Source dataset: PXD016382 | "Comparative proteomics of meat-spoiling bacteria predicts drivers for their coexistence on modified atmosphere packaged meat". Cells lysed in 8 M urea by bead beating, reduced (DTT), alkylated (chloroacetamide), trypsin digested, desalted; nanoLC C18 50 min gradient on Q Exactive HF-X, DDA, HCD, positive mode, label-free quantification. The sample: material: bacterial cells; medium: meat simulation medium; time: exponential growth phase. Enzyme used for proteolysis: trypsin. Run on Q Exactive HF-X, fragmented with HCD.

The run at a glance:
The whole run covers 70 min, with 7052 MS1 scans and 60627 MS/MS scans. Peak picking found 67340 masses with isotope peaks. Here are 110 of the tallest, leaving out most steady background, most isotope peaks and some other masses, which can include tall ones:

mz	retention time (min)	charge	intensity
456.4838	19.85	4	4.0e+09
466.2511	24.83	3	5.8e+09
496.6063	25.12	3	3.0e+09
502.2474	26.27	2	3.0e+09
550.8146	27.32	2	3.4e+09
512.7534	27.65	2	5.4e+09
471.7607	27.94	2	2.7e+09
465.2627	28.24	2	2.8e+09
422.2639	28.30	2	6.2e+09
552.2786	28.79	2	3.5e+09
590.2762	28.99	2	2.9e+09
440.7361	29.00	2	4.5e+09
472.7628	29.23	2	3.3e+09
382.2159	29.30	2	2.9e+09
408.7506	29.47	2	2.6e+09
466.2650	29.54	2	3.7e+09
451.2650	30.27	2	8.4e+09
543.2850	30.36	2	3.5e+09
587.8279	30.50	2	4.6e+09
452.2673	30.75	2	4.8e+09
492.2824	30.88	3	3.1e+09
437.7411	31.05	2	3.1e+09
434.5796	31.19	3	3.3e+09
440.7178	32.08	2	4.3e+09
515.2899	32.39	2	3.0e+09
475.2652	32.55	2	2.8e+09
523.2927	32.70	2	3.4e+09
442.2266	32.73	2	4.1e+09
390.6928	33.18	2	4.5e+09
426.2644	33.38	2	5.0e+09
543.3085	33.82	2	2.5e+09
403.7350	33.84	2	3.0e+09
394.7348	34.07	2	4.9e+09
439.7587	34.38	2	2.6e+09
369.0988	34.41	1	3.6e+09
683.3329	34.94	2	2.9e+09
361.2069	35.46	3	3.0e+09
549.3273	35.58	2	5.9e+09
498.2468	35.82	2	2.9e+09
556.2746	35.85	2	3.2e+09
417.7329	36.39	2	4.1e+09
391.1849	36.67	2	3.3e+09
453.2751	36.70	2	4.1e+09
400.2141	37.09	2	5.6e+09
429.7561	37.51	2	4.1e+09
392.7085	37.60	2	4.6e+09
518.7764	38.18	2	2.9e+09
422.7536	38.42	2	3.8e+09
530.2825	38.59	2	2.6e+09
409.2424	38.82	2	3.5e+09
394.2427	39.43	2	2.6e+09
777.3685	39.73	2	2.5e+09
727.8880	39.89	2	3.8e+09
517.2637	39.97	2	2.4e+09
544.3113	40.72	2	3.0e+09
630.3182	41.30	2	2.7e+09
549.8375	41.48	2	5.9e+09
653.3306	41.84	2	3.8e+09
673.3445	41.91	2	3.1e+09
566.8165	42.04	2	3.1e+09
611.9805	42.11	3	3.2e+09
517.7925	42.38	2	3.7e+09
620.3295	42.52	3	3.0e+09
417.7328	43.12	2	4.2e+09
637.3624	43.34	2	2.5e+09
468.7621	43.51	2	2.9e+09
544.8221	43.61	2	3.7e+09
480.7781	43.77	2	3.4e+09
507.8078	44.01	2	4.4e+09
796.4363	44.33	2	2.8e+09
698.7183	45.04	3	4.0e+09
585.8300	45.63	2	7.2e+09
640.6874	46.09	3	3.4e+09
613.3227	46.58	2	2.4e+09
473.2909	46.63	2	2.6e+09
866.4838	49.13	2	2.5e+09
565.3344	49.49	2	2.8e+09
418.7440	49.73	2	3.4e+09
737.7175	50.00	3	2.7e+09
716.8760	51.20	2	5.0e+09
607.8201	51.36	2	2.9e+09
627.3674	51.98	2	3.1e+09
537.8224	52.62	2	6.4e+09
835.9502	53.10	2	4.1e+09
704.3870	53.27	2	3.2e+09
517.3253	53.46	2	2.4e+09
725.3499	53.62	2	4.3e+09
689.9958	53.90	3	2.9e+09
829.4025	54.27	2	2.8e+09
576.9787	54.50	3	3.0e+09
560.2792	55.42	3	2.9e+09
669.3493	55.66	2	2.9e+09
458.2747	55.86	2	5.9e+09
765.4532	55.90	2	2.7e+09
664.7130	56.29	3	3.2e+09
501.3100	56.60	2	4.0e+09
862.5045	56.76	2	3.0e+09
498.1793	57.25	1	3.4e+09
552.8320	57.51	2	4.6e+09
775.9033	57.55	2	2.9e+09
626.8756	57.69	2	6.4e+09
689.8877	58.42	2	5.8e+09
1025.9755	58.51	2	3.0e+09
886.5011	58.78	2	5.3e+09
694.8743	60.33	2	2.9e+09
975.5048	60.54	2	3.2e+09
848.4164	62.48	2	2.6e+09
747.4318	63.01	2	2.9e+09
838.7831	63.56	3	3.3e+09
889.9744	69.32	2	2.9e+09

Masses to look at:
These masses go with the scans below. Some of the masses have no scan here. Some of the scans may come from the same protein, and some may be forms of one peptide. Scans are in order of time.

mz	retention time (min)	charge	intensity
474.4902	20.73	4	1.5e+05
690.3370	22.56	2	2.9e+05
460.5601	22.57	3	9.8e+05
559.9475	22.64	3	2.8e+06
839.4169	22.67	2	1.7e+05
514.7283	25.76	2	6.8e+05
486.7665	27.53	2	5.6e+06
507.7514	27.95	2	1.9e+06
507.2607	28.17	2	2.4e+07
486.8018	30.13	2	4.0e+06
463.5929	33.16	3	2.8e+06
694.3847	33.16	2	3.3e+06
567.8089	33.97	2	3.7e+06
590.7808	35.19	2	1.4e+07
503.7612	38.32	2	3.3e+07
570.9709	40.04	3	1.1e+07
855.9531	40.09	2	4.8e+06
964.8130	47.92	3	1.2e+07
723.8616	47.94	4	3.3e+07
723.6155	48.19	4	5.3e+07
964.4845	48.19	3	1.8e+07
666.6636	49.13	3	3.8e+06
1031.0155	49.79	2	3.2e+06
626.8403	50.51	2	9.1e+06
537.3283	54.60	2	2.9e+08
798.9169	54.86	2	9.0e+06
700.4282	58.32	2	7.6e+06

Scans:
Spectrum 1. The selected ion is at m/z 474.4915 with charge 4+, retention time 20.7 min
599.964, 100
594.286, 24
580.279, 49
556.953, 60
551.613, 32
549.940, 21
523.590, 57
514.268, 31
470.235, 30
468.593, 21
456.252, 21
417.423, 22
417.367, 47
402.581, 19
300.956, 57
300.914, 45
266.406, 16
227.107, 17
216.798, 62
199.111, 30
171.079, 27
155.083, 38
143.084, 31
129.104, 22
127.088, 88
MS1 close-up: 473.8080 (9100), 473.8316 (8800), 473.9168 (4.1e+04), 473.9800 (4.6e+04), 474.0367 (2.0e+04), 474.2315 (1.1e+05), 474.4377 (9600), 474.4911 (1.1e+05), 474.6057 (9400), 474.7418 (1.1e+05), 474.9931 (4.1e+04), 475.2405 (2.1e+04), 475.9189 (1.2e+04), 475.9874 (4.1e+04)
Possible sequences: not identified

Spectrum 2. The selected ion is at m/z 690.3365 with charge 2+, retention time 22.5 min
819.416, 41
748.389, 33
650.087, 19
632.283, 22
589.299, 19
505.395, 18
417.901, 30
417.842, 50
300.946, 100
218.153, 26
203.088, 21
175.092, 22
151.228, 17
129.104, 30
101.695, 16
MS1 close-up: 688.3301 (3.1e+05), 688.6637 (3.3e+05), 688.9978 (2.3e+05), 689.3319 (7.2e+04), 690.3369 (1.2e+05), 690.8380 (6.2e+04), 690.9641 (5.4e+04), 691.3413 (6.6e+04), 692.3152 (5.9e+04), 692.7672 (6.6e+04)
Possible sequences:
  AMDDKAAQTTEAK, probable, 90%
Protein: ABC transporter permease (KIJ12_04520, A0A9Q3SXI3)
Fragment assignments: 129.104 [y1-H2O], 175.092 [a2], 203.088 [b2], 218.153 [y2], 589.299 [y11^2], 632.283 [b6], 748.389 [y7]

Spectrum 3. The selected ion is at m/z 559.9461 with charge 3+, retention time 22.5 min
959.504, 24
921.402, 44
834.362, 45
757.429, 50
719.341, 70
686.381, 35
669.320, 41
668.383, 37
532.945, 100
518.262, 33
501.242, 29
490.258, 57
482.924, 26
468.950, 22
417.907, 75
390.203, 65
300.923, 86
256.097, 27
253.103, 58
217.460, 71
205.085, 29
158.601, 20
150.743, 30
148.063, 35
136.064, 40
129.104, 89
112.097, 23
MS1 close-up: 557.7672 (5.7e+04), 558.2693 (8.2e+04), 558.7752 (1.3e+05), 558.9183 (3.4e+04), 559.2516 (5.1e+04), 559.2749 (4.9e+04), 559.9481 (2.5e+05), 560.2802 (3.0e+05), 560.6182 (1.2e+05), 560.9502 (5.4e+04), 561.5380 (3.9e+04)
Possible sequences:
  KLSNVGSASDSNQKGGE, secure, 99%
Protein: ABC transporter permease (KIJ12_04520, A0A9Q3SXI3)
Fragment assignments: 148.063 [y1], 205.085 [y2], 390.203 [y4], 501.242 [y5-NH3], 518.262 [y5], 668.383 [b7-H2O], 719.341 [y7], 757.429 [b8], 834.362 [y8], 921.402 [y9]

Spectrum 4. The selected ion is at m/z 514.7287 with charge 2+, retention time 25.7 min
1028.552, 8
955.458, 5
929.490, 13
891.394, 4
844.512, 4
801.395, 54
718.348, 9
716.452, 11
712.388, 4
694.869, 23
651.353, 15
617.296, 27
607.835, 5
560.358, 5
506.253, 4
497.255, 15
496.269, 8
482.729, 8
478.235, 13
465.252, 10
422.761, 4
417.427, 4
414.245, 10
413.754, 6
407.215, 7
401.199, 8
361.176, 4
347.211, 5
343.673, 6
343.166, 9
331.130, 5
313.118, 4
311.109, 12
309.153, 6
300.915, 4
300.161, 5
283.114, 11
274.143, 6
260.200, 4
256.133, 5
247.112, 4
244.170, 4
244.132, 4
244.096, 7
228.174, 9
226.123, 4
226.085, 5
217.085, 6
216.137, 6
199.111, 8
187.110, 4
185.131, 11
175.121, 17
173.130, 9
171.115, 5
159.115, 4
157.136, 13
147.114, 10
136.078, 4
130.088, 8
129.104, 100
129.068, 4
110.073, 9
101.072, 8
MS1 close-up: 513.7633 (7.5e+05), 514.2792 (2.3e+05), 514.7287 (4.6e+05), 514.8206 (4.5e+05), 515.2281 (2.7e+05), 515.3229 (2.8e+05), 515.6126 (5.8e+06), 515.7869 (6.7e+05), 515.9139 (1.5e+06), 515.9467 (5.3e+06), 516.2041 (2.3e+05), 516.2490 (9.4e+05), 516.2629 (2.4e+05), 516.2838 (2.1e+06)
Possible sequences:
  M[Oxidation]YTPTEDR, probable, 90%
Protein: PRD domain-containing protein (KIJ07_00770, A0ABS7V1J5)
Fragment assignments: 136.078 [immonium Y], 175.121 [y1], 247.112 [b2-CH4SO], 283.114 [a2], 309.153 [y5^2], 311.109 [b2], 482.729 [precursor-CH4SO^2], 617.296 [y5], 718.348 [y6]

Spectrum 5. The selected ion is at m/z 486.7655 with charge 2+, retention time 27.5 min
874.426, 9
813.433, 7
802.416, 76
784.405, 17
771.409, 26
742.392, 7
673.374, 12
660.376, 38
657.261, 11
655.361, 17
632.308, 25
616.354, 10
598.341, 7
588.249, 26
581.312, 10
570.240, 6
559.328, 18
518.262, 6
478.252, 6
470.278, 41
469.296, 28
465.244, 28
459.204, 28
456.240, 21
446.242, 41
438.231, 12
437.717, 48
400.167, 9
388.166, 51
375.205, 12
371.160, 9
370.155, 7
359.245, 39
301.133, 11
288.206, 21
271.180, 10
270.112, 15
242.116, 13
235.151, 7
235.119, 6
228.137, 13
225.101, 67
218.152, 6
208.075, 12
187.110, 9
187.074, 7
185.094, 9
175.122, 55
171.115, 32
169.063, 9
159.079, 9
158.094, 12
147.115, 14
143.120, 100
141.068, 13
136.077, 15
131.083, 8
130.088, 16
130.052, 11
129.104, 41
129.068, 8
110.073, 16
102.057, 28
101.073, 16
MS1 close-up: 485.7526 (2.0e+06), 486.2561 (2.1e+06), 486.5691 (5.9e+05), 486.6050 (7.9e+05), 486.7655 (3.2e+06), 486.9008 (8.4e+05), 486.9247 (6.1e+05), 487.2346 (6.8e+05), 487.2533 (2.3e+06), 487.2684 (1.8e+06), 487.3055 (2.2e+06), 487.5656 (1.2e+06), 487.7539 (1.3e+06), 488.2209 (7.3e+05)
Possible sequences:
  AVGLNNDAAK, secure, 99%
Protein: a variant or close relative of ABC transporter permease (KIJ12_04520, A0A9Q3SXI3)
Fragment assignments: 129.104 [y1-H2O], 130.088 [y1-NH3], 143.120 [a2], 147.115 [y1], 171.115 [b2], 218.152 [y2], 228.137 [b3], 271.180 [y3-H2O], 478.252 [precursor-NH3^2], 518.262 [y5], 632.308 [y6], 784.405 [y8-H2O], 802.416 [y8]

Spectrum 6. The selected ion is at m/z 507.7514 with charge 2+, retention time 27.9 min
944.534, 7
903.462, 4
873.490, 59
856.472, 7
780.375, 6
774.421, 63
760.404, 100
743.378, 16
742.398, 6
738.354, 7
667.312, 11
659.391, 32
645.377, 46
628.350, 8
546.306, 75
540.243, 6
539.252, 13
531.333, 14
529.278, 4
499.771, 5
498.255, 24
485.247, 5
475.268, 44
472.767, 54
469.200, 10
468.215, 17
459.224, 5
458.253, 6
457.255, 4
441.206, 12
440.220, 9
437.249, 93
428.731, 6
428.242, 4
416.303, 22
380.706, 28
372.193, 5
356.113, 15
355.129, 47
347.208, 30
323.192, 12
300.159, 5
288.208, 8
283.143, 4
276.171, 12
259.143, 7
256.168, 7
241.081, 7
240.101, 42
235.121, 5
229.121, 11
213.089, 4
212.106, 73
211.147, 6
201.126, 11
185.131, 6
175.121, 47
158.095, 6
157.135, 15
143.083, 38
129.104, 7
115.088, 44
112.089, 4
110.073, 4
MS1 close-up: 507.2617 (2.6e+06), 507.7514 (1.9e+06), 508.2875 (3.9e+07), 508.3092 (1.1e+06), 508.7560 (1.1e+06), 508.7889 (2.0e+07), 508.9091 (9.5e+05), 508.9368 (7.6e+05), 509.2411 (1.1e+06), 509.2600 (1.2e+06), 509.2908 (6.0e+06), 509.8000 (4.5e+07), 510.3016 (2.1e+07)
Possible sequences:
  [Gln->pyro-Glu]-QEDLAQATR, secure, 99%
Protein: Divalent metal cation transporter MntH (mntH, A0AB35FXP4)
Fragment assignments: 112.089 [immonium R-NH3], 158.095 [y1-NH3], 175.121 [y1], 213.089 [a2], 259.143 [y2-NH3], 276.171 [y2], 300.159 [internal DLA], 347.208 [y3], 356.113 [b3], 372.193 [internal AQAT], 441.206 [a4], 457.255 [y4-H2O], 469.200 [b4], 475.268 [y4], 529.278 [y5-NH3], 546.306 [y5], 659.391 [y6], 774.421 [y7], 903.462 [y8]

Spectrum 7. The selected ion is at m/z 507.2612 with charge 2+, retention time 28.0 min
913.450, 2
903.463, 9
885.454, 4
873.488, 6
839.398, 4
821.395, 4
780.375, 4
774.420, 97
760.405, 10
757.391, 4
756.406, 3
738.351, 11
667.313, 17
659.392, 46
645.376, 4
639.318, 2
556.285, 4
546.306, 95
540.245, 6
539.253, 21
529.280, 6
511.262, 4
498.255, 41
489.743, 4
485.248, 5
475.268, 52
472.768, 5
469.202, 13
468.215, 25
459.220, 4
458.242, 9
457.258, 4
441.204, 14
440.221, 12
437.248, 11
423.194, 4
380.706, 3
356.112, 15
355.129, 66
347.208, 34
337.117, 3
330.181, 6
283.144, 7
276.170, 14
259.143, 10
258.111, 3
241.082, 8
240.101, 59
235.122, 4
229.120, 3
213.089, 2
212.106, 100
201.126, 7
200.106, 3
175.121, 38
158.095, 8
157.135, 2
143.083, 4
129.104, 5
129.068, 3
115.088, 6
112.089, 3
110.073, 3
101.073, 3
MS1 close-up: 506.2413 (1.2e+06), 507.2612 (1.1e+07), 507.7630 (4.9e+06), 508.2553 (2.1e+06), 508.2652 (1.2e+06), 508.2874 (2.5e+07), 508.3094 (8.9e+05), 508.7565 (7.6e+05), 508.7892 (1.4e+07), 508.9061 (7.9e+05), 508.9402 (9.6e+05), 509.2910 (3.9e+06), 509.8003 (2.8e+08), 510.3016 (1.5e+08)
Relative to scan 6, this peptide measures about 0.98 Da lighter. Shared peaks include that scan's y1, y2, y3, y4, y5, y6 and y7. Shifted by that mass: that scan's b3 to 355.129, b4 to 468.215.
Possible sequences:
  QE[Dehydrated]DLAQATR, favoured, 75%
Protein: Divalent metal cation transporter MntH (mntH, A0AB35FXP4), if the peptide is right
Fragment assignments: 101.073 [a1], 112.089 [immonium R-NH3], 158.095 [y1-NH3], 175.121 [y1], 200.106 [internal AQ], 201.126 [internal DL-CO], 212.106 [a2], 229.120 [internal DL], 240.101 [b2], 259.143 [y2-NH3], 276.170 [y2], 330.181 [y3-NH3], 337.117 [b3-H2O], 347.208 [y3], 355.129 [b3], 440.221 [a4], 457.258 [y4-H2O], 458.242 [y4-NH3], 468.215 [b4], 475.268 [y4], 498.255 [precursor-H2O^2], 529.280 [y5-NH3], 539.253 [b5], 546.306 [y5], 639.318 [a6], 659.392 [y6], 667.313 [b6], 738.351 [b7], 756.406 [y7-H2O], 757.391 [y7-NH3], 774.420 [y7], 821.395 [b8-H2O], 839.398 [b8], 885.454 [y8]

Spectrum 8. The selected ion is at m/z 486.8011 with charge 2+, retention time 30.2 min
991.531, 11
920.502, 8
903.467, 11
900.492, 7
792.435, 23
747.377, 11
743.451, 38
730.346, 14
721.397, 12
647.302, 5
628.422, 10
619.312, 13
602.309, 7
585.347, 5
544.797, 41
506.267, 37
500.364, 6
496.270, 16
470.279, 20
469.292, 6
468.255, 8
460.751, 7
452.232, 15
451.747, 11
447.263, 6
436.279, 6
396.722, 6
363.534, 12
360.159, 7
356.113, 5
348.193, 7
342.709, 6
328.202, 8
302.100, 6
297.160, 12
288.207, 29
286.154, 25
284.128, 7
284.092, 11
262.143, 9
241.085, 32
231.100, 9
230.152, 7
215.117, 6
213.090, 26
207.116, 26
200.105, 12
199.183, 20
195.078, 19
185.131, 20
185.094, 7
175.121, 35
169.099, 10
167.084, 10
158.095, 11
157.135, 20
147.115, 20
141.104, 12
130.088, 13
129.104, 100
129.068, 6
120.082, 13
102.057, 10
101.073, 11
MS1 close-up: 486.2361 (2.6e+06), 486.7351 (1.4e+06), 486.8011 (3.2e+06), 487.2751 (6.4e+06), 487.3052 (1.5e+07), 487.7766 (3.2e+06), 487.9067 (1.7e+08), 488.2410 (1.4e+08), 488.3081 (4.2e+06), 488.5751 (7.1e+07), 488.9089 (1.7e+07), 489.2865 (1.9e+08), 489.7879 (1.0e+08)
Possible sequences:
  TKDQIVIR, probable, 90%
Protein: PRD domain-containing protein (KIJ07_00770, A0ABS7V1J5)
Fragment assignments: 101.073 [immonium Q], 158.095 [y1-NH3], 175.121 [y1], 230.152 [b2], 288.207 [y2], 436.279 [y7^2], 500.364 [y4], 628.422 [y5], 743.451 [y6]

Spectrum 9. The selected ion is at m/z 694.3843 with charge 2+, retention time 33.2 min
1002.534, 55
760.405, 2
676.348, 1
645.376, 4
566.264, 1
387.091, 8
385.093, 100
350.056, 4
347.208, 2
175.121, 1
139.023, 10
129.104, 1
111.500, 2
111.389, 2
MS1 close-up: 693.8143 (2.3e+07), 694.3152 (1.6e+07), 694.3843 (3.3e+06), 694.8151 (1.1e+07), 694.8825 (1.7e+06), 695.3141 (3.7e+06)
Possible sequences:
  KVGQVIDESAVDK, uncertain, 60%
Protein: PRD domain-containing protein (KIJ07_00770, A0ABS7V1J5), if the peptide is right
Fragment assignments: 129.104 [y1-H2O]

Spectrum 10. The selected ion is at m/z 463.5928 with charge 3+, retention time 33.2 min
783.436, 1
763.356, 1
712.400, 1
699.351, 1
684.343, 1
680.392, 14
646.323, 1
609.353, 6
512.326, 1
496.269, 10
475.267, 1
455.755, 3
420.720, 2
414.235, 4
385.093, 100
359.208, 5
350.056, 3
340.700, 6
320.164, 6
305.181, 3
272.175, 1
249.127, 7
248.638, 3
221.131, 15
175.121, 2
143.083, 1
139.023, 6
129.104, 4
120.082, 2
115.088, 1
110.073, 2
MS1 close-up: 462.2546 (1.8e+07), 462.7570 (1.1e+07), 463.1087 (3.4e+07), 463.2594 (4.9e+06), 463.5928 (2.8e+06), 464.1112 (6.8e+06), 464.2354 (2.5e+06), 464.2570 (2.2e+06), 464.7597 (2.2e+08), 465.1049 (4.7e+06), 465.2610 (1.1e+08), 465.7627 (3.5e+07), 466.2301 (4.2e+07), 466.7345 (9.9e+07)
Possible sequences:
  KVGQVIDESAVDK via the M+1 peak, uncertain, 60%
Protein: PRD domain-containing protein (KIJ07_00770, A0ABS7V1J5), if the peptide is right
Fragment assignments: 414.235 [y4-H2O], 512.326 [b5], 763.356 [y7]

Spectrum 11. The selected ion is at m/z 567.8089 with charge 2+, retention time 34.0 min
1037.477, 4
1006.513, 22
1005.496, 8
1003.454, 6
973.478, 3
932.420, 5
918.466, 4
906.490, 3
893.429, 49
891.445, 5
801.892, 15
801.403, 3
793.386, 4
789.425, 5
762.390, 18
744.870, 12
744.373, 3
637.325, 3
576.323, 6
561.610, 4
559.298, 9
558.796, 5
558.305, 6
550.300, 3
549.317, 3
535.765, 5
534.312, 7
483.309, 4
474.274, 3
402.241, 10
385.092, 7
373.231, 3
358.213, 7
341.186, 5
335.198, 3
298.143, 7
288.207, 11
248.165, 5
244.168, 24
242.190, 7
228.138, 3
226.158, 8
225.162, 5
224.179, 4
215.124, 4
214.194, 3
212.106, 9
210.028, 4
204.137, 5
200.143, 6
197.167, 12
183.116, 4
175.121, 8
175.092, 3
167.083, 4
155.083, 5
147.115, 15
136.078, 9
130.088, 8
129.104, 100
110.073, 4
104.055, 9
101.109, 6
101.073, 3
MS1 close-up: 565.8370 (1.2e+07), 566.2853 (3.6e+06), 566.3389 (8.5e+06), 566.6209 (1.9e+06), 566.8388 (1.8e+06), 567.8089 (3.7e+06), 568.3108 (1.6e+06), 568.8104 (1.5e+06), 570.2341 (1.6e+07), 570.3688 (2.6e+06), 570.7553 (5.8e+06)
Possible sequences:
  KIMGEFANPK, secure, 99%
Protein: a variant or close relative of Divalent metal cation transporter MntH (mntH, A0AB35FXP4)
Fragment assignments: 101.109 [a1], 104.055 [immonium M], 129.104 [y1-H2O], 130.088 [y1-NH3], 147.115 [y1], 214.194 [a2], 224.179 [b2-H2O], 225.162 [b2-NH3], 226.158 [y2-H2O], 242.190 [b2], 244.168 [y2], 341.186 [y3-NH3], 358.213 [y3], 373.231 [b3], 559.298 [b5], 576.323 [y5], 744.373 [y7-H2O], 762.390 [y7], 891.445 [b8], 893.429 [y8], 1006.513 [y9]
Probable co-eluting peptide: KSESLDDALR, charge 2, m/z 567.30; its peaks: 175.121 [y1], 288.207 [y2], 474.274 [y4], 789.425 [y7], 918.466 [y8], 1005.496 [y9]

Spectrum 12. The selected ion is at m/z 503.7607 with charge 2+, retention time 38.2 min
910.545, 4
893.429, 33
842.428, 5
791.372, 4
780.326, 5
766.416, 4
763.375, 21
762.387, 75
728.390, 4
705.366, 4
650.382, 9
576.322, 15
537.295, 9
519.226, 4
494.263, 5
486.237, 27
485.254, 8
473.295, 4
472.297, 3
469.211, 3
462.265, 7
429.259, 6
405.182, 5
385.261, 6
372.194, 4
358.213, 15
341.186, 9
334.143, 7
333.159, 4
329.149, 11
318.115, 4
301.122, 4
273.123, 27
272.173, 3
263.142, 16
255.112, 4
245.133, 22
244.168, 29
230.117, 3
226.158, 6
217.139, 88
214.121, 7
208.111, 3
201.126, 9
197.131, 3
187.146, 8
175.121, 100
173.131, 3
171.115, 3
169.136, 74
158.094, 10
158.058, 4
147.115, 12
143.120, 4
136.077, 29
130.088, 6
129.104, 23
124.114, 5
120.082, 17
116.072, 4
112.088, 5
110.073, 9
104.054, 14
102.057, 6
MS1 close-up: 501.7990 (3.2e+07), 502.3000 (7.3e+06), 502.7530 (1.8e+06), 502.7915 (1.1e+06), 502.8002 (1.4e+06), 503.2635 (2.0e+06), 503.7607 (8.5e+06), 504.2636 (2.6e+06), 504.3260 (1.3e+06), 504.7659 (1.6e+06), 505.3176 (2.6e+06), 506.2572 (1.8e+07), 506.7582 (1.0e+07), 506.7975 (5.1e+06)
Against scan 11, this peptide measures about 128.10 Da lighter. The peaks in common include that scan's y1, y2, y3, y5, y7 and y8. Shifted by that mass: scan 11's b3 to 245.133 (b2 here).
Possible sequences:
  IMGEFANPK, secure, 99%
Protein: a variant or close relative of Divalent metal cation transporter MntH (mntH, A0AB35FXP4)
Fragment assignments: 102.057 [immonium E], 104.054 [immonium M], 120.082 [immonium F], 129.104 [y1-H2O], 130.088 [y1-NH3], 147.115 [y1], 217.139 [a2], 226.158 [y2-H2O], 244.168 [y2], 245.133 [b2], 318.115 [internal MGE], 333.159 [internal FAN], 334.143 [internal GEF], 341.186 [y3-NH3], 358.213 [y3], 405.182 [internal GEFA], 576.322 [y5], 705.366 [y6], 762.387 [y7], 893.429 [y8]

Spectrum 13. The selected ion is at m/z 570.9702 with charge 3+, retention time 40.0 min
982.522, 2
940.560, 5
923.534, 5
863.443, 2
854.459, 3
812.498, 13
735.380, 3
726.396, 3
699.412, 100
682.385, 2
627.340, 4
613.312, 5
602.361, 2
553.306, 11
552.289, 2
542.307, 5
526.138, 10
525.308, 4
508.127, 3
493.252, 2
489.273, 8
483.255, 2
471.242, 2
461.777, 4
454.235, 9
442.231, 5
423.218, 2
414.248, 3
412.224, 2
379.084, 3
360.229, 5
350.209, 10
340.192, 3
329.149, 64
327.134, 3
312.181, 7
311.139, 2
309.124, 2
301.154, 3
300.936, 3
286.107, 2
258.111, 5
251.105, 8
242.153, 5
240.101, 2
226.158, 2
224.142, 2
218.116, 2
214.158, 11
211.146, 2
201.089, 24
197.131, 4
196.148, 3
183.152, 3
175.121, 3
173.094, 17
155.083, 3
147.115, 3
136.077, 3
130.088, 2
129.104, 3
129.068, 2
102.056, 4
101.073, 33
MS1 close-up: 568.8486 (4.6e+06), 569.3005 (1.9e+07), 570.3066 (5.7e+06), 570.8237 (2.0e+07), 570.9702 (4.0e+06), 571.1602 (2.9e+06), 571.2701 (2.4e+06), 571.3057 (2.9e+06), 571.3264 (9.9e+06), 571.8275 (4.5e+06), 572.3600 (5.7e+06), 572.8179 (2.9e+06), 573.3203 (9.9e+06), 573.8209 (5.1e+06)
Possible sequences:
  ETNIATVQQISVDHR, probable, 90%
Protein: DUF5590 domain-containing protein (KII88_07485, A0AB35G110)
Fragment assignments: 101.073 [immonium Q], 102.056 [a1], 175.121 [y1], 312.181 [y2], 327.134 [b3-H2O], 613.312 [y5], 627.340 [y11^2], 726.396 [y6], 854.459 [y7], 982.522 [y8]
Probable co-eluting peptide: AEQIPIENVK, charge 2, m/z 570.82; its peaks: 147.115 [y1], 201.089 [b2], 329.149 [b3], 360.229 [y3], 489.273 [y4], 602.361 [y5], 699.412 [y6], 812.498 [y7], 940.560 [y8]

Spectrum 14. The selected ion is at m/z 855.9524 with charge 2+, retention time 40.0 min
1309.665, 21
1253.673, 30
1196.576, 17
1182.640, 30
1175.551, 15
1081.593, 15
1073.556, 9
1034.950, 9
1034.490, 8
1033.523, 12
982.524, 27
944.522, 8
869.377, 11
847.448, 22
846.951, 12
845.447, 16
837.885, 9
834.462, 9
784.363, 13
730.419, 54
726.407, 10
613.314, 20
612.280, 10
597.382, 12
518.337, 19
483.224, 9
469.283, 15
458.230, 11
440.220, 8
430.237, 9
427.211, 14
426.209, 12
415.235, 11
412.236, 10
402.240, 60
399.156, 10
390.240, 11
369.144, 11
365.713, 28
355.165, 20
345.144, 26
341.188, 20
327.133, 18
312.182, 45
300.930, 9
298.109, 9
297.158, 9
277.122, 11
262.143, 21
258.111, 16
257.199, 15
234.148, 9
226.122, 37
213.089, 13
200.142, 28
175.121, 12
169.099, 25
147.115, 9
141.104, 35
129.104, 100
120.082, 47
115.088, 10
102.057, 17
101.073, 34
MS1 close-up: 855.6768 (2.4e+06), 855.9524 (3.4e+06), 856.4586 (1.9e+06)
The same neutral mass as scan 13, at another charge and at about the same time. Recurring here: that scan's y1, y2, y5, y6 and y8.
Possible sequences:
  ETNIATVQQISVDHR, secure, 99%
Protein: DUF5590 domain-containing protein (KII88_07485, A0AB35G110)
Fragment assignments: 101.073 [immonium Q], 102.057 [a1], 175.121 [y1], 213.089 [b2-H2O], 312.182 [y2], 327.133 [b3-H2O], 345.144 [b3], 427.211 [y3], 430.237 [a4], 440.220 [b4-H2O], 458.230 [b4], 469.283 [internal VQQI], 613.314 [y5], 726.407 [y6], 846.951 [precursor-H2O^2], 847.448 [precursor-NH3^2], 982.524 [y8], 1081.593 [y9], 1182.640 [y10], 1253.673 [y11]

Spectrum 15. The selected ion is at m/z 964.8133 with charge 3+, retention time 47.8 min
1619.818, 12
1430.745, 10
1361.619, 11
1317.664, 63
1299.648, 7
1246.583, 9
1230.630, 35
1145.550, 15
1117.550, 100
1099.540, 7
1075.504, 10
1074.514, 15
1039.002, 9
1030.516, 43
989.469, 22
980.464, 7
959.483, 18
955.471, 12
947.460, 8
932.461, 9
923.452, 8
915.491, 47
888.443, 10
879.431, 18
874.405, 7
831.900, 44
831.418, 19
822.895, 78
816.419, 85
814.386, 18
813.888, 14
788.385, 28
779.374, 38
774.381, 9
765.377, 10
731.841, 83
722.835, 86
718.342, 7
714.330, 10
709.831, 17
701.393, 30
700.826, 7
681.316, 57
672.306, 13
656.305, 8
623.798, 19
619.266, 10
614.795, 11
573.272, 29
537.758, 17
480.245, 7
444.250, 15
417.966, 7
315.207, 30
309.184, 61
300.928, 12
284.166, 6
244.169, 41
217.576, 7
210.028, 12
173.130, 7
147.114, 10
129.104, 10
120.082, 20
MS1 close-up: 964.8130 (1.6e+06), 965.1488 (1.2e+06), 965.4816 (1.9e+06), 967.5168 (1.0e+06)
Possible sequences:
  TQDHHIVQDATDTLSLSDVN[Deamidated]GSIEAPK, secure, 99%
Protein: Divalent metal cation transporter MntH (mntH, A0AB35FXP4)
Fragment assignments: 129.104 [y1-H2O], 147.114 [y1], 244.169 [y2], 315.207 [y3], 444.250 [y4], 480.245 [b8^2], 537.758 [b9^2], 573.272 [b10^2], 614.795 [b11-H2O^2], 619.266 [b5], 623.798 [b11^2], 672.306 [b12-H2O^2], 681.316 [b12^2], 701.393 [y7], 714.330 [b6-H2O], 722.835 [b13-H2O^2], 731.841 [b13^2], 779.374 [b14-H2O^2], 788.385 [b14^2], 814.386 [b7-NH3], 816.419 [y8], 822.895 [b15-H2O^2], 831.418 [b7], 831.900 [b15^2], 879.431 [b16-H2O^2], 888.443 [b16^2], 915.491 [y9], 923.452 [b17-NH3^2], 959.483 [b8], 980.464 [b18-H2O^2], 989.469 [b18^2], 1030.516 [y10], 1039.002 [b19^2], 1074.514 [b9], 1099.540 [y11-H2O], 1117.550 [y11], 1145.550 [b10], 1230.630 [y12], 1246.583 [b11], 1299.648 [y13-H2O], 1317.664 [y13], 1361.619 [b12], 1430.745 [y14]

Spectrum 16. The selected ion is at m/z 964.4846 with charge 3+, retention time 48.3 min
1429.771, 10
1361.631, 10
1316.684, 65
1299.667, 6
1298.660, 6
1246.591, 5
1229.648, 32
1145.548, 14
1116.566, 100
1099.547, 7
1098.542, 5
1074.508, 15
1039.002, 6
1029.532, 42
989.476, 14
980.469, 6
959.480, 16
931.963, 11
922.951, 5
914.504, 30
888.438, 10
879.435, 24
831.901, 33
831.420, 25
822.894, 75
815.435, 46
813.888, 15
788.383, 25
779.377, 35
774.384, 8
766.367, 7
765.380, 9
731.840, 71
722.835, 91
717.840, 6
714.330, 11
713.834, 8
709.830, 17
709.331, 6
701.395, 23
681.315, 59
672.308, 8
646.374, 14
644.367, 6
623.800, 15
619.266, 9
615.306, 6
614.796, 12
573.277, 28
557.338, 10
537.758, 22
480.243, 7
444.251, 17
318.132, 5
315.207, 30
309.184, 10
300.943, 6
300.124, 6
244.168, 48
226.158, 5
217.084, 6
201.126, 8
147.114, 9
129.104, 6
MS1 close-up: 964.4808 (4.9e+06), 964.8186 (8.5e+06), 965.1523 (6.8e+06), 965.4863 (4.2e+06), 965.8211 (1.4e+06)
Against scan 15, the neutral mass is about 0.99 Da lighter. The peaks in common include scan 15's b16^2, b18^2, b19^2, y1, y2, y3, y4 and y7. Shifted by that mass: scan 15's y8 to 815.435, y9 to 914.504, y10 to 1029.532, y11 to 1116.566, y12 to 1229.648.
Possible sequences:
  TQDHHIVQDATDTLSLSDVNGSIEAPK, secure, 99%
Protein: Divalent metal cation transporter MntH (mntH, A0AB35FXP4)
Fragment assignments: 129.104 [y1-H2O], 147.114 [y1], 201.126 [internal LS], 217.084 [internal TD], 226.158 [y2-H2O], 244.168 [y2], 300.124 [internal TDT-H2O], 315.207 [y3], 318.132 [internal TDT], 444.251 [y4], 480.243 [b8^2], 537.758 [b9^2], 557.338 [y5], 573.277 [b10^2], 614.796 [b11-H2O^2], 619.266 [b5], 623.800 [b11^2], 644.367 [y6], 672.308 [b12-H2O^2], 681.315 [b12^2], 701.395 [y7], 722.835 [b13-H2O^2], 731.840 [b13^2], 779.377 [b14-H2O^2], 788.383 [b14^2], 815.435 [y8], 822.894 [b15-H2O^2], 831.420 [b7], 831.901 [b15^2], 879.435 [b16-H2O^2], 888.438 [b16^2], 914.504 [y9], 922.951 [b17-H2O^2], 931.963 [b17^2], 959.480 [b8], 980.469 [b18-H2O^2], 989.476 [b18^2], 1029.532 [y10], 1039.002 [b19^2], 1074.508 [b9], 1099.547 [y11-NH3], 1116.566 [y11], 1145.548 [b10], 1229.648 [y12], 1246.591 [b11], 1299.667 [y13-NH3], 1316.684 [y13], 1361.631 [b12], 1429.771 [y14]

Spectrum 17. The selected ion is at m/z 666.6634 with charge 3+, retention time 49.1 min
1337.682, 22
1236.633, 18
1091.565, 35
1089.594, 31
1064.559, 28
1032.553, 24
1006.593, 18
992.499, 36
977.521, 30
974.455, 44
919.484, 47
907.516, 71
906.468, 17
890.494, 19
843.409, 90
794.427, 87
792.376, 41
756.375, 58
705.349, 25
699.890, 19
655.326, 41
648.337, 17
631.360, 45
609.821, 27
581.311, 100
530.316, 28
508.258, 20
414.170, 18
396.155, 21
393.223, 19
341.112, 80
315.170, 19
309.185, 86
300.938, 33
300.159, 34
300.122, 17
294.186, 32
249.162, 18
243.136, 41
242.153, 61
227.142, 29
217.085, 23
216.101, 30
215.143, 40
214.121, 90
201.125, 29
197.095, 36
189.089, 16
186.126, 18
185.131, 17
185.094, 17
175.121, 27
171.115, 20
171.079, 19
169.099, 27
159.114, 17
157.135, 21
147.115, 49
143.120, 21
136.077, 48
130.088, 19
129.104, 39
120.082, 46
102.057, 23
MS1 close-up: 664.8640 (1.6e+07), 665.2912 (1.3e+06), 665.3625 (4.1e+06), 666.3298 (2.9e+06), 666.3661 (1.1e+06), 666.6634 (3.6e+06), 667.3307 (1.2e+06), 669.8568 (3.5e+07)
Possible sequences:
  VNTSEETDDVLYTHVFK via the M+1 peak, secure, 99%
Protein: PRD domain-containing protein (KIJ07_00770, A0ABS7V1J5)
Fragment assignments: 102.057 [immonium E], 120.082 [immonium F], 129.104 [y1-H2O], 130.088 [y1-NH3], 136.077 [immonium Y], 147.115 [y1], 186.126 [a2], 197.095 [b2-NH3], 214.121 [b2], 294.186 [y2], 315.170 [b3], 530.316 [y4], 609.821 [y10-H2O^2], 631.360 [y5], 794.427 [y6], 890.494 [y7-NH3], 907.516 [y7], 1006.593 [y8], 1236.633 [y10], 1337.682 [y11]

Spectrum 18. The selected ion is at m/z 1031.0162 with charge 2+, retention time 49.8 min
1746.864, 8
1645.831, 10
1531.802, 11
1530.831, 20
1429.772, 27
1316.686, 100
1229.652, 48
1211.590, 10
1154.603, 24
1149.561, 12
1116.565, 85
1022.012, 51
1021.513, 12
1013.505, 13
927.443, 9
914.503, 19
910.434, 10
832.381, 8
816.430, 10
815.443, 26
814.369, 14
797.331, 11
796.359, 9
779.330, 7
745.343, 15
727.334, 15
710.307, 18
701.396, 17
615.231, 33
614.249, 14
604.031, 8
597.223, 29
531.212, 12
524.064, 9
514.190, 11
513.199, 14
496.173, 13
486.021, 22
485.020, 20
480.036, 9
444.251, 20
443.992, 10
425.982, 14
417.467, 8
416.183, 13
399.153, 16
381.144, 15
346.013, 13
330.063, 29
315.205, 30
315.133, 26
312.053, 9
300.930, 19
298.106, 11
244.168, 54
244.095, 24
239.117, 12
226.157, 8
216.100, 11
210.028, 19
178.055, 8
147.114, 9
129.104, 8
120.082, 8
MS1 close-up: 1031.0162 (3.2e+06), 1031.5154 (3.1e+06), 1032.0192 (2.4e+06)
Compared with scan 16, this peptide measures about 830.41 Da lighter. Shared peaks include scan 16's y4, y7, y8, y9, y11, y12, y13 and y14. Moved by the same mass: that scan's b9 to 244.095 (b2 here), b10 to 315.133 (b3 here), b11 to 416.183 (b4 here), b12 to 531.212 (b5 here).
Possible sequences:
  QDATDTLSLSDVNGSIEAPK, secure, 99%
Protein: Divalent metal cation transporter MntH (mntH, A0AB35FXP4)
Fragment assignments: 129.104 [y1-H2O], 147.114 [y1], 216.100 [a2], 226.157 [y2-H2O], 244.095 [b2], 244.168 [y2], 298.106 [b3-NH3], 315.133 [b3], 315.205 [y3], 399.153 [b4-NH3], 416.183 [b4], 444.251 [y4], 513.199 [b5-H2O], 514.190 [b5-NH3], 531.212 [b5], 614.249 [b6-H2O], 615.231 [b6-NH3], 701.396 [y7], 727.334 [b7-H2O], 745.343 [b7], 814.369 [b8-H2O], 815.443 [y8], 832.381 [b8], 914.503 [y9], 927.443 [b9-H2O], 1022.012 [precursor-H2O^2], 1116.565 [y11], 1229.652 [y12], 1316.686 [y13], 1429.772 [y14], 1530.831 [y15], 1645.831 [y16]

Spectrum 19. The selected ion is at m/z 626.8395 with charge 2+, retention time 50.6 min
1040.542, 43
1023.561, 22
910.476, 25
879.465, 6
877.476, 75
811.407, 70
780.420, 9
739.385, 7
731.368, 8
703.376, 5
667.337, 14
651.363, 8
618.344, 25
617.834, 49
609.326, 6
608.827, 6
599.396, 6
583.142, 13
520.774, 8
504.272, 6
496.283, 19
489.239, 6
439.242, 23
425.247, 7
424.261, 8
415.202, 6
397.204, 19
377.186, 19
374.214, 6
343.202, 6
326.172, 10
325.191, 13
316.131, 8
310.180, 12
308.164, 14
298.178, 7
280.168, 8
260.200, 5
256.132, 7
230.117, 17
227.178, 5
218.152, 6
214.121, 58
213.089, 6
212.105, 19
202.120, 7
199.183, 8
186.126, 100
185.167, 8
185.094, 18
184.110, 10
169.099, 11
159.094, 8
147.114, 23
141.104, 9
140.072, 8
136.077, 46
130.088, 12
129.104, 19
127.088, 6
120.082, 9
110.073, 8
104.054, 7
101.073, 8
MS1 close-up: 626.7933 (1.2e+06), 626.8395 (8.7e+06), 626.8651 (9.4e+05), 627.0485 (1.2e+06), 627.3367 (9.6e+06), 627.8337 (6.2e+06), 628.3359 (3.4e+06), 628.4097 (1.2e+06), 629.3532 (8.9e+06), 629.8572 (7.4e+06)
Possible sequences:
  QTLVWEVSYK, secure, 99%
Protein: DUF5590 domain-containing protein (KII88_07485, A0AB35G110)
Fragment assignments: 101.073 [a1], 129.104 [y1-H2O], 130.088 [y1-NH3], 136.077 [immonium Y], 147.114 [y1], 159.094 [immonium W], 202.120 [a2], 212.105 [b2-H2O], 213.089 [b2-NH3], 230.117 [b2], 310.180 [y2], 325.191 [b3-H2O], 326.172 [b3-NH3], 343.202 [b3], 397.204 [y6-H2O^2], 415.202 [internal VWE], 424.261 [b4-H2O], 425.247 [b4-NH3], 496.283 [y4], 617.834 [precursor-H2O^2], 739.385 [b6-H2O], 811.407 [y6], 910.476 [y7], 1023.561 [y8]

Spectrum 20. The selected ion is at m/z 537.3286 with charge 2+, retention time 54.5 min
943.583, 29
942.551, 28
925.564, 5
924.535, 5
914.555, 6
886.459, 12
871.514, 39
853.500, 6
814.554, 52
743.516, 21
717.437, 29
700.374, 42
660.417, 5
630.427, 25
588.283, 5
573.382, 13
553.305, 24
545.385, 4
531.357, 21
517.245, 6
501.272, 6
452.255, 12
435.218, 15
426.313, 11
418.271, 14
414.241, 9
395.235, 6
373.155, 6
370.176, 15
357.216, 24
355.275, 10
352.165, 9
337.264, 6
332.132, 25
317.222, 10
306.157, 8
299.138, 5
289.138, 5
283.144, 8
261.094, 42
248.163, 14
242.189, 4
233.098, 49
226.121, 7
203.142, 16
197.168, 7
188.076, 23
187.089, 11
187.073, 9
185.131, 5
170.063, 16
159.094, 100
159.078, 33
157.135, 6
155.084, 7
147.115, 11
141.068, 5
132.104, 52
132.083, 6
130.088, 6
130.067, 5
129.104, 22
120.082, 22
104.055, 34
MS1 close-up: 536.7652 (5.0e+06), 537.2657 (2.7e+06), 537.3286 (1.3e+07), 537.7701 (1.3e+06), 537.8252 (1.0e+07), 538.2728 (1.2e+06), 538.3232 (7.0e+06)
Possible sequences:
  KLLAFSGPGAL, secure, 99%
Protein: Divalent metal cation transporter MntH (mntH, A0AB35FXP4)
Fragment assignments: 120.082 [immonium F], 132.104 [y1], 185.131 [y2-H2O], 203.142 [y2], 226.121 [internal PGA], 242.189 [b2], 283.144 [internal GPGA], 299.138 [internal SGPG], 337.264 [b3-H2O], 355.275 [b3], 357.216 [y4], 414.241 [y5], 426.313 [b4], 501.272 [y6], 545.385 [a5], 573.382 [b5], 660.417 [b6], 717.437 [b7], 853.500 [b9-H2O], 871.514 [b9], 914.555 [a10], 924.535 [b10-H2O], 942.551 [b10]

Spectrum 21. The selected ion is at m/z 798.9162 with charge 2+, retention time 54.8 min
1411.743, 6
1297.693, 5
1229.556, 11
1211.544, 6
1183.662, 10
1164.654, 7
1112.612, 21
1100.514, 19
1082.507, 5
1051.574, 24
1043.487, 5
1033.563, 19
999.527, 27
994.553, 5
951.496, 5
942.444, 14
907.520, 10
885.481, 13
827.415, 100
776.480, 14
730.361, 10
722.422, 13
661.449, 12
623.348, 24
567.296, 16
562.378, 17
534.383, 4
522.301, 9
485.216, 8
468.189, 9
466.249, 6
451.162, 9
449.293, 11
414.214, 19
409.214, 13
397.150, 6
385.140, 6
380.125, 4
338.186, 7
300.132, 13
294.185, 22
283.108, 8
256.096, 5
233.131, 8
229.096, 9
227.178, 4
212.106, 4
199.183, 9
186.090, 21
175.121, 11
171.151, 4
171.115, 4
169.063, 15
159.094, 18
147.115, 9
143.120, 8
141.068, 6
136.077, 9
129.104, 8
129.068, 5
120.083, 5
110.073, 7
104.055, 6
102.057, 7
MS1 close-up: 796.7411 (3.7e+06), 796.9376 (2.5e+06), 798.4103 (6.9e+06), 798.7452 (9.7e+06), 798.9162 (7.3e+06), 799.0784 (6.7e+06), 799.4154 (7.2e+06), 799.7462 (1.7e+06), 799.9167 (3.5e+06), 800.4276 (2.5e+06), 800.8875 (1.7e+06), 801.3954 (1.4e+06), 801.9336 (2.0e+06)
Possible sequences:
  GQNNALNYVTLDFK, secure, 99%
Protein: DUF5590 domain-containing protein (KII88_07485, A0AB35G110)
Fragment assignments: 120.083 [immonium F], 129.104 [y1-H2O], 136.077 [immonium Y], 147.115 [y1], 169.063 [b2-NH3], 186.090 [b2], 283.108 [b3-NH3], 294.185 [y2], 300.132 [b3], 397.150 [b4-NH3], 409.214 [y3], 468.189 [b5-NH3], 485.216 [b5], 522.301 [y4], 623.348 [y5], 722.422 [y6], 885.481 [y7], 999.527 [y8], 1112.612 [y9], 1297.693 [y11], 1411.743 [y12]
Probable co-eluting peptide: VVLHLVDMSGIEGTDPYTQYR, charge 3, m/z 798.41; its peaks: 175.121 [y1], 338.186 [y2], 449.293 [b4], 466.249 [y3], 562.378 [b5], 567.296 [y4], 661.449 [b6], 730.361 [y5], 776.480 [b7], 827.415 [y6], 907.520 [b8], 942.444 [y7], 994.553 [b9], 1043.487 [y8], 1051.574 [b10], 1100.514 [y9], 1164.654 [b11], 1229.556 [y10]

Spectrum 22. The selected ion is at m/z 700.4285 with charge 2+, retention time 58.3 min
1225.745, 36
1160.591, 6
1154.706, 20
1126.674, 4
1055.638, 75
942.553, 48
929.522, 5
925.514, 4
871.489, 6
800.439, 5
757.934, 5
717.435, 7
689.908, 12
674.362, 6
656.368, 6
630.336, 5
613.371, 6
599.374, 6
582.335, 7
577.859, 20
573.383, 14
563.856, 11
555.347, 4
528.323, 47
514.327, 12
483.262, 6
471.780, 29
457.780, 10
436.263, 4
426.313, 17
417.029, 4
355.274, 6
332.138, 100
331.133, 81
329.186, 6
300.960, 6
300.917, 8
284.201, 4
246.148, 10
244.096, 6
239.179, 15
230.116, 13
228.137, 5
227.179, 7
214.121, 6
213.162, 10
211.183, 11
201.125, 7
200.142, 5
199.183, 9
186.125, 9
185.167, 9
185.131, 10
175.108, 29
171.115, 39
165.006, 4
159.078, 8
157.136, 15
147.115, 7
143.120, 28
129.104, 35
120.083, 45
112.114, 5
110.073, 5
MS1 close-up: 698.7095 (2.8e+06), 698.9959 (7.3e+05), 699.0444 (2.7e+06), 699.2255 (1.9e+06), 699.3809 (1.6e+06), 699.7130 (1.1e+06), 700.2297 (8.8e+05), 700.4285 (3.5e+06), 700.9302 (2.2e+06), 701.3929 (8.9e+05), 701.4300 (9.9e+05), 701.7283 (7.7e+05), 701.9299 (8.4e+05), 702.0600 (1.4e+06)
Relative to scan 20, the neutral mass is about 326.20 Da heavier. Shared peaks include that scan's b3, b4, b5, b7 and b10.
Possible sequences:
  KLLAFSGPGALVAVG, secure, 99%
Protein: Divalent metal cation transporter MntH (mntH, A0AB35FXP4)
Fragment assignments: 120.083 [immonium F], 143.120 [internal VA-CO], 157.136 [internal LA-CO], 171.115 [internal VA], 175.108 [y2], 185.131 [internal LA], 185.167 [internal LV-CO], 199.183 [internal LL-CO], 213.162 [internal LV], 227.179 [internal LL], 228.137 [y3-H2O], 246.148 [y3], 284.201 [internal ALV], 355.274 [b3], 426.313 [b4], 436.263 [b9^2], 471.780 [b10^2], 528.323 [b11^2], 573.383 [b5], 577.859 [b12^2], 613.371 [b13^2], 717.435 [b7], 942.553 [b10], 1055.638 [b11], 1154.706 [b12], 1225.745 [b13]

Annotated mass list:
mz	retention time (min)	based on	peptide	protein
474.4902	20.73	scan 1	unknown	-
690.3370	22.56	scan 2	AMDDKAAQTTEAK	ABC transporter permease (A0A9Q3SXI3)
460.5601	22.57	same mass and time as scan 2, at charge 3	AMDDKAAQTTEAK	ABC transporter permease (A0A9Q3SXI3)
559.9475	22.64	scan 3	KLSNVGSASDSNQKGGE	ABC transporter permease (A0A9Q3SXI3)
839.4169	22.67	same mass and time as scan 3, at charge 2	KLSNVGSASDSNQKGGE	ABC transporter permease (A0A9Q3SXI3)
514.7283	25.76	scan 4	M[Oxidation]YTPTEDR	PRD domain-containing protein (A0ABS7V1J5)
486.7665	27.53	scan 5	AVGLNNDAAK	a variant or close relative of ABC transporter permease (A0A9Q3SXI3)
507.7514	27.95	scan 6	[Gln->pyro-Glu]-QEDLAQATR	mntH
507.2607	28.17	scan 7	QE[Dehydrated]DLAQATR (uncertain)	mntH, if the peptide is right
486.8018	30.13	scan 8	TKDQIVIR	PRD domain-containing protein (A0ABS7V1J5)
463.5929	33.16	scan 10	KVGQVIDESAVDK via the M+1 peak (uncertain)	PRD domain-containing protein (A0ABS7V1J5), if the peptide is right
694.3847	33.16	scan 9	KVGQVIDESAVDK (uncertain)	PRD domain-containing protein (A0ABS7V1J5), if the peptide is right
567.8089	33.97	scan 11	KIMGEFANPK	a variant or close relative of mntH
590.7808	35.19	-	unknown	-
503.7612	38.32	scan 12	IMGEFANPK	a variant or close relative of mntH
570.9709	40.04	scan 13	ETNIATVQQISVDHR	DUF5590 domain-containing protein (A0AB35G110)
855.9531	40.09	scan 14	ETNIATVQQISVDHR	DUF5590 domain-containing protein (A0AB35G110)
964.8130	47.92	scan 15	TQDHHIVQDATDTLSLSDVN[Deamidated]GSIEAPK	mntH
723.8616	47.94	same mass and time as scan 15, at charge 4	TQDHHIVQDATDTLSLSDVN[Deamidated]GSIEAPK	mntH
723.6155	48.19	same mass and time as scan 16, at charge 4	TQDHHIVQDATDTLSLSDVNGSIEAPK	mntH
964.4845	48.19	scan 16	TQDHHIVQDATDTLSLSDVNGSIEAPK	mntH
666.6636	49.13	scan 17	VNTSEETDDVLYTHVFK via the M+1 peak	PRD domain-containing protein (A0ABS7V1J5)
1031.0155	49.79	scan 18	QDATDTLSLSDVNGSIEAPK	mntH
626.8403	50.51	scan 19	QTLVWEVSYK	DUF5590 domain-containing protein (A0AB35G110)
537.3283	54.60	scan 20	KLLAFSGPGAL	mntH
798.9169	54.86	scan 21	GQNNALNYVTLDFK	DUF5590 domain-containing protein (A0AB35G110)
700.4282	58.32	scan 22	KLLAFSGPGALVAVG	mntH

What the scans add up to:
- Scans 2, 3 and 5: 3 peptides of ABC transporter permease (KIJ12_04520, A0A9Q3SXI3) or of its close relatives.
- Scans 4, 8 and 17: 3 peptides of PRD domain-containing protein (KIJ07_00770, A0ABS7V1J5). These scans cover residues 46-53, 107-114 and 222-238 of its 285 residues. Scans 9 and 10 may belong here too.
- Scans 6, 11, 12, 15, 16, 18, 20 and 22: 7 peptides of Divalent metal cation transporter MntH (mntH, A0AB35FXP4) or of its close relatives. Scan 7 may belong here too.
- Scans 13, 14, 19 and 21: 3 peptides of DUF5590 domain-containing protein (KII88_07485, A0AB35G110). These scans cover residues 62-76 and 141-164 of its 175 residues.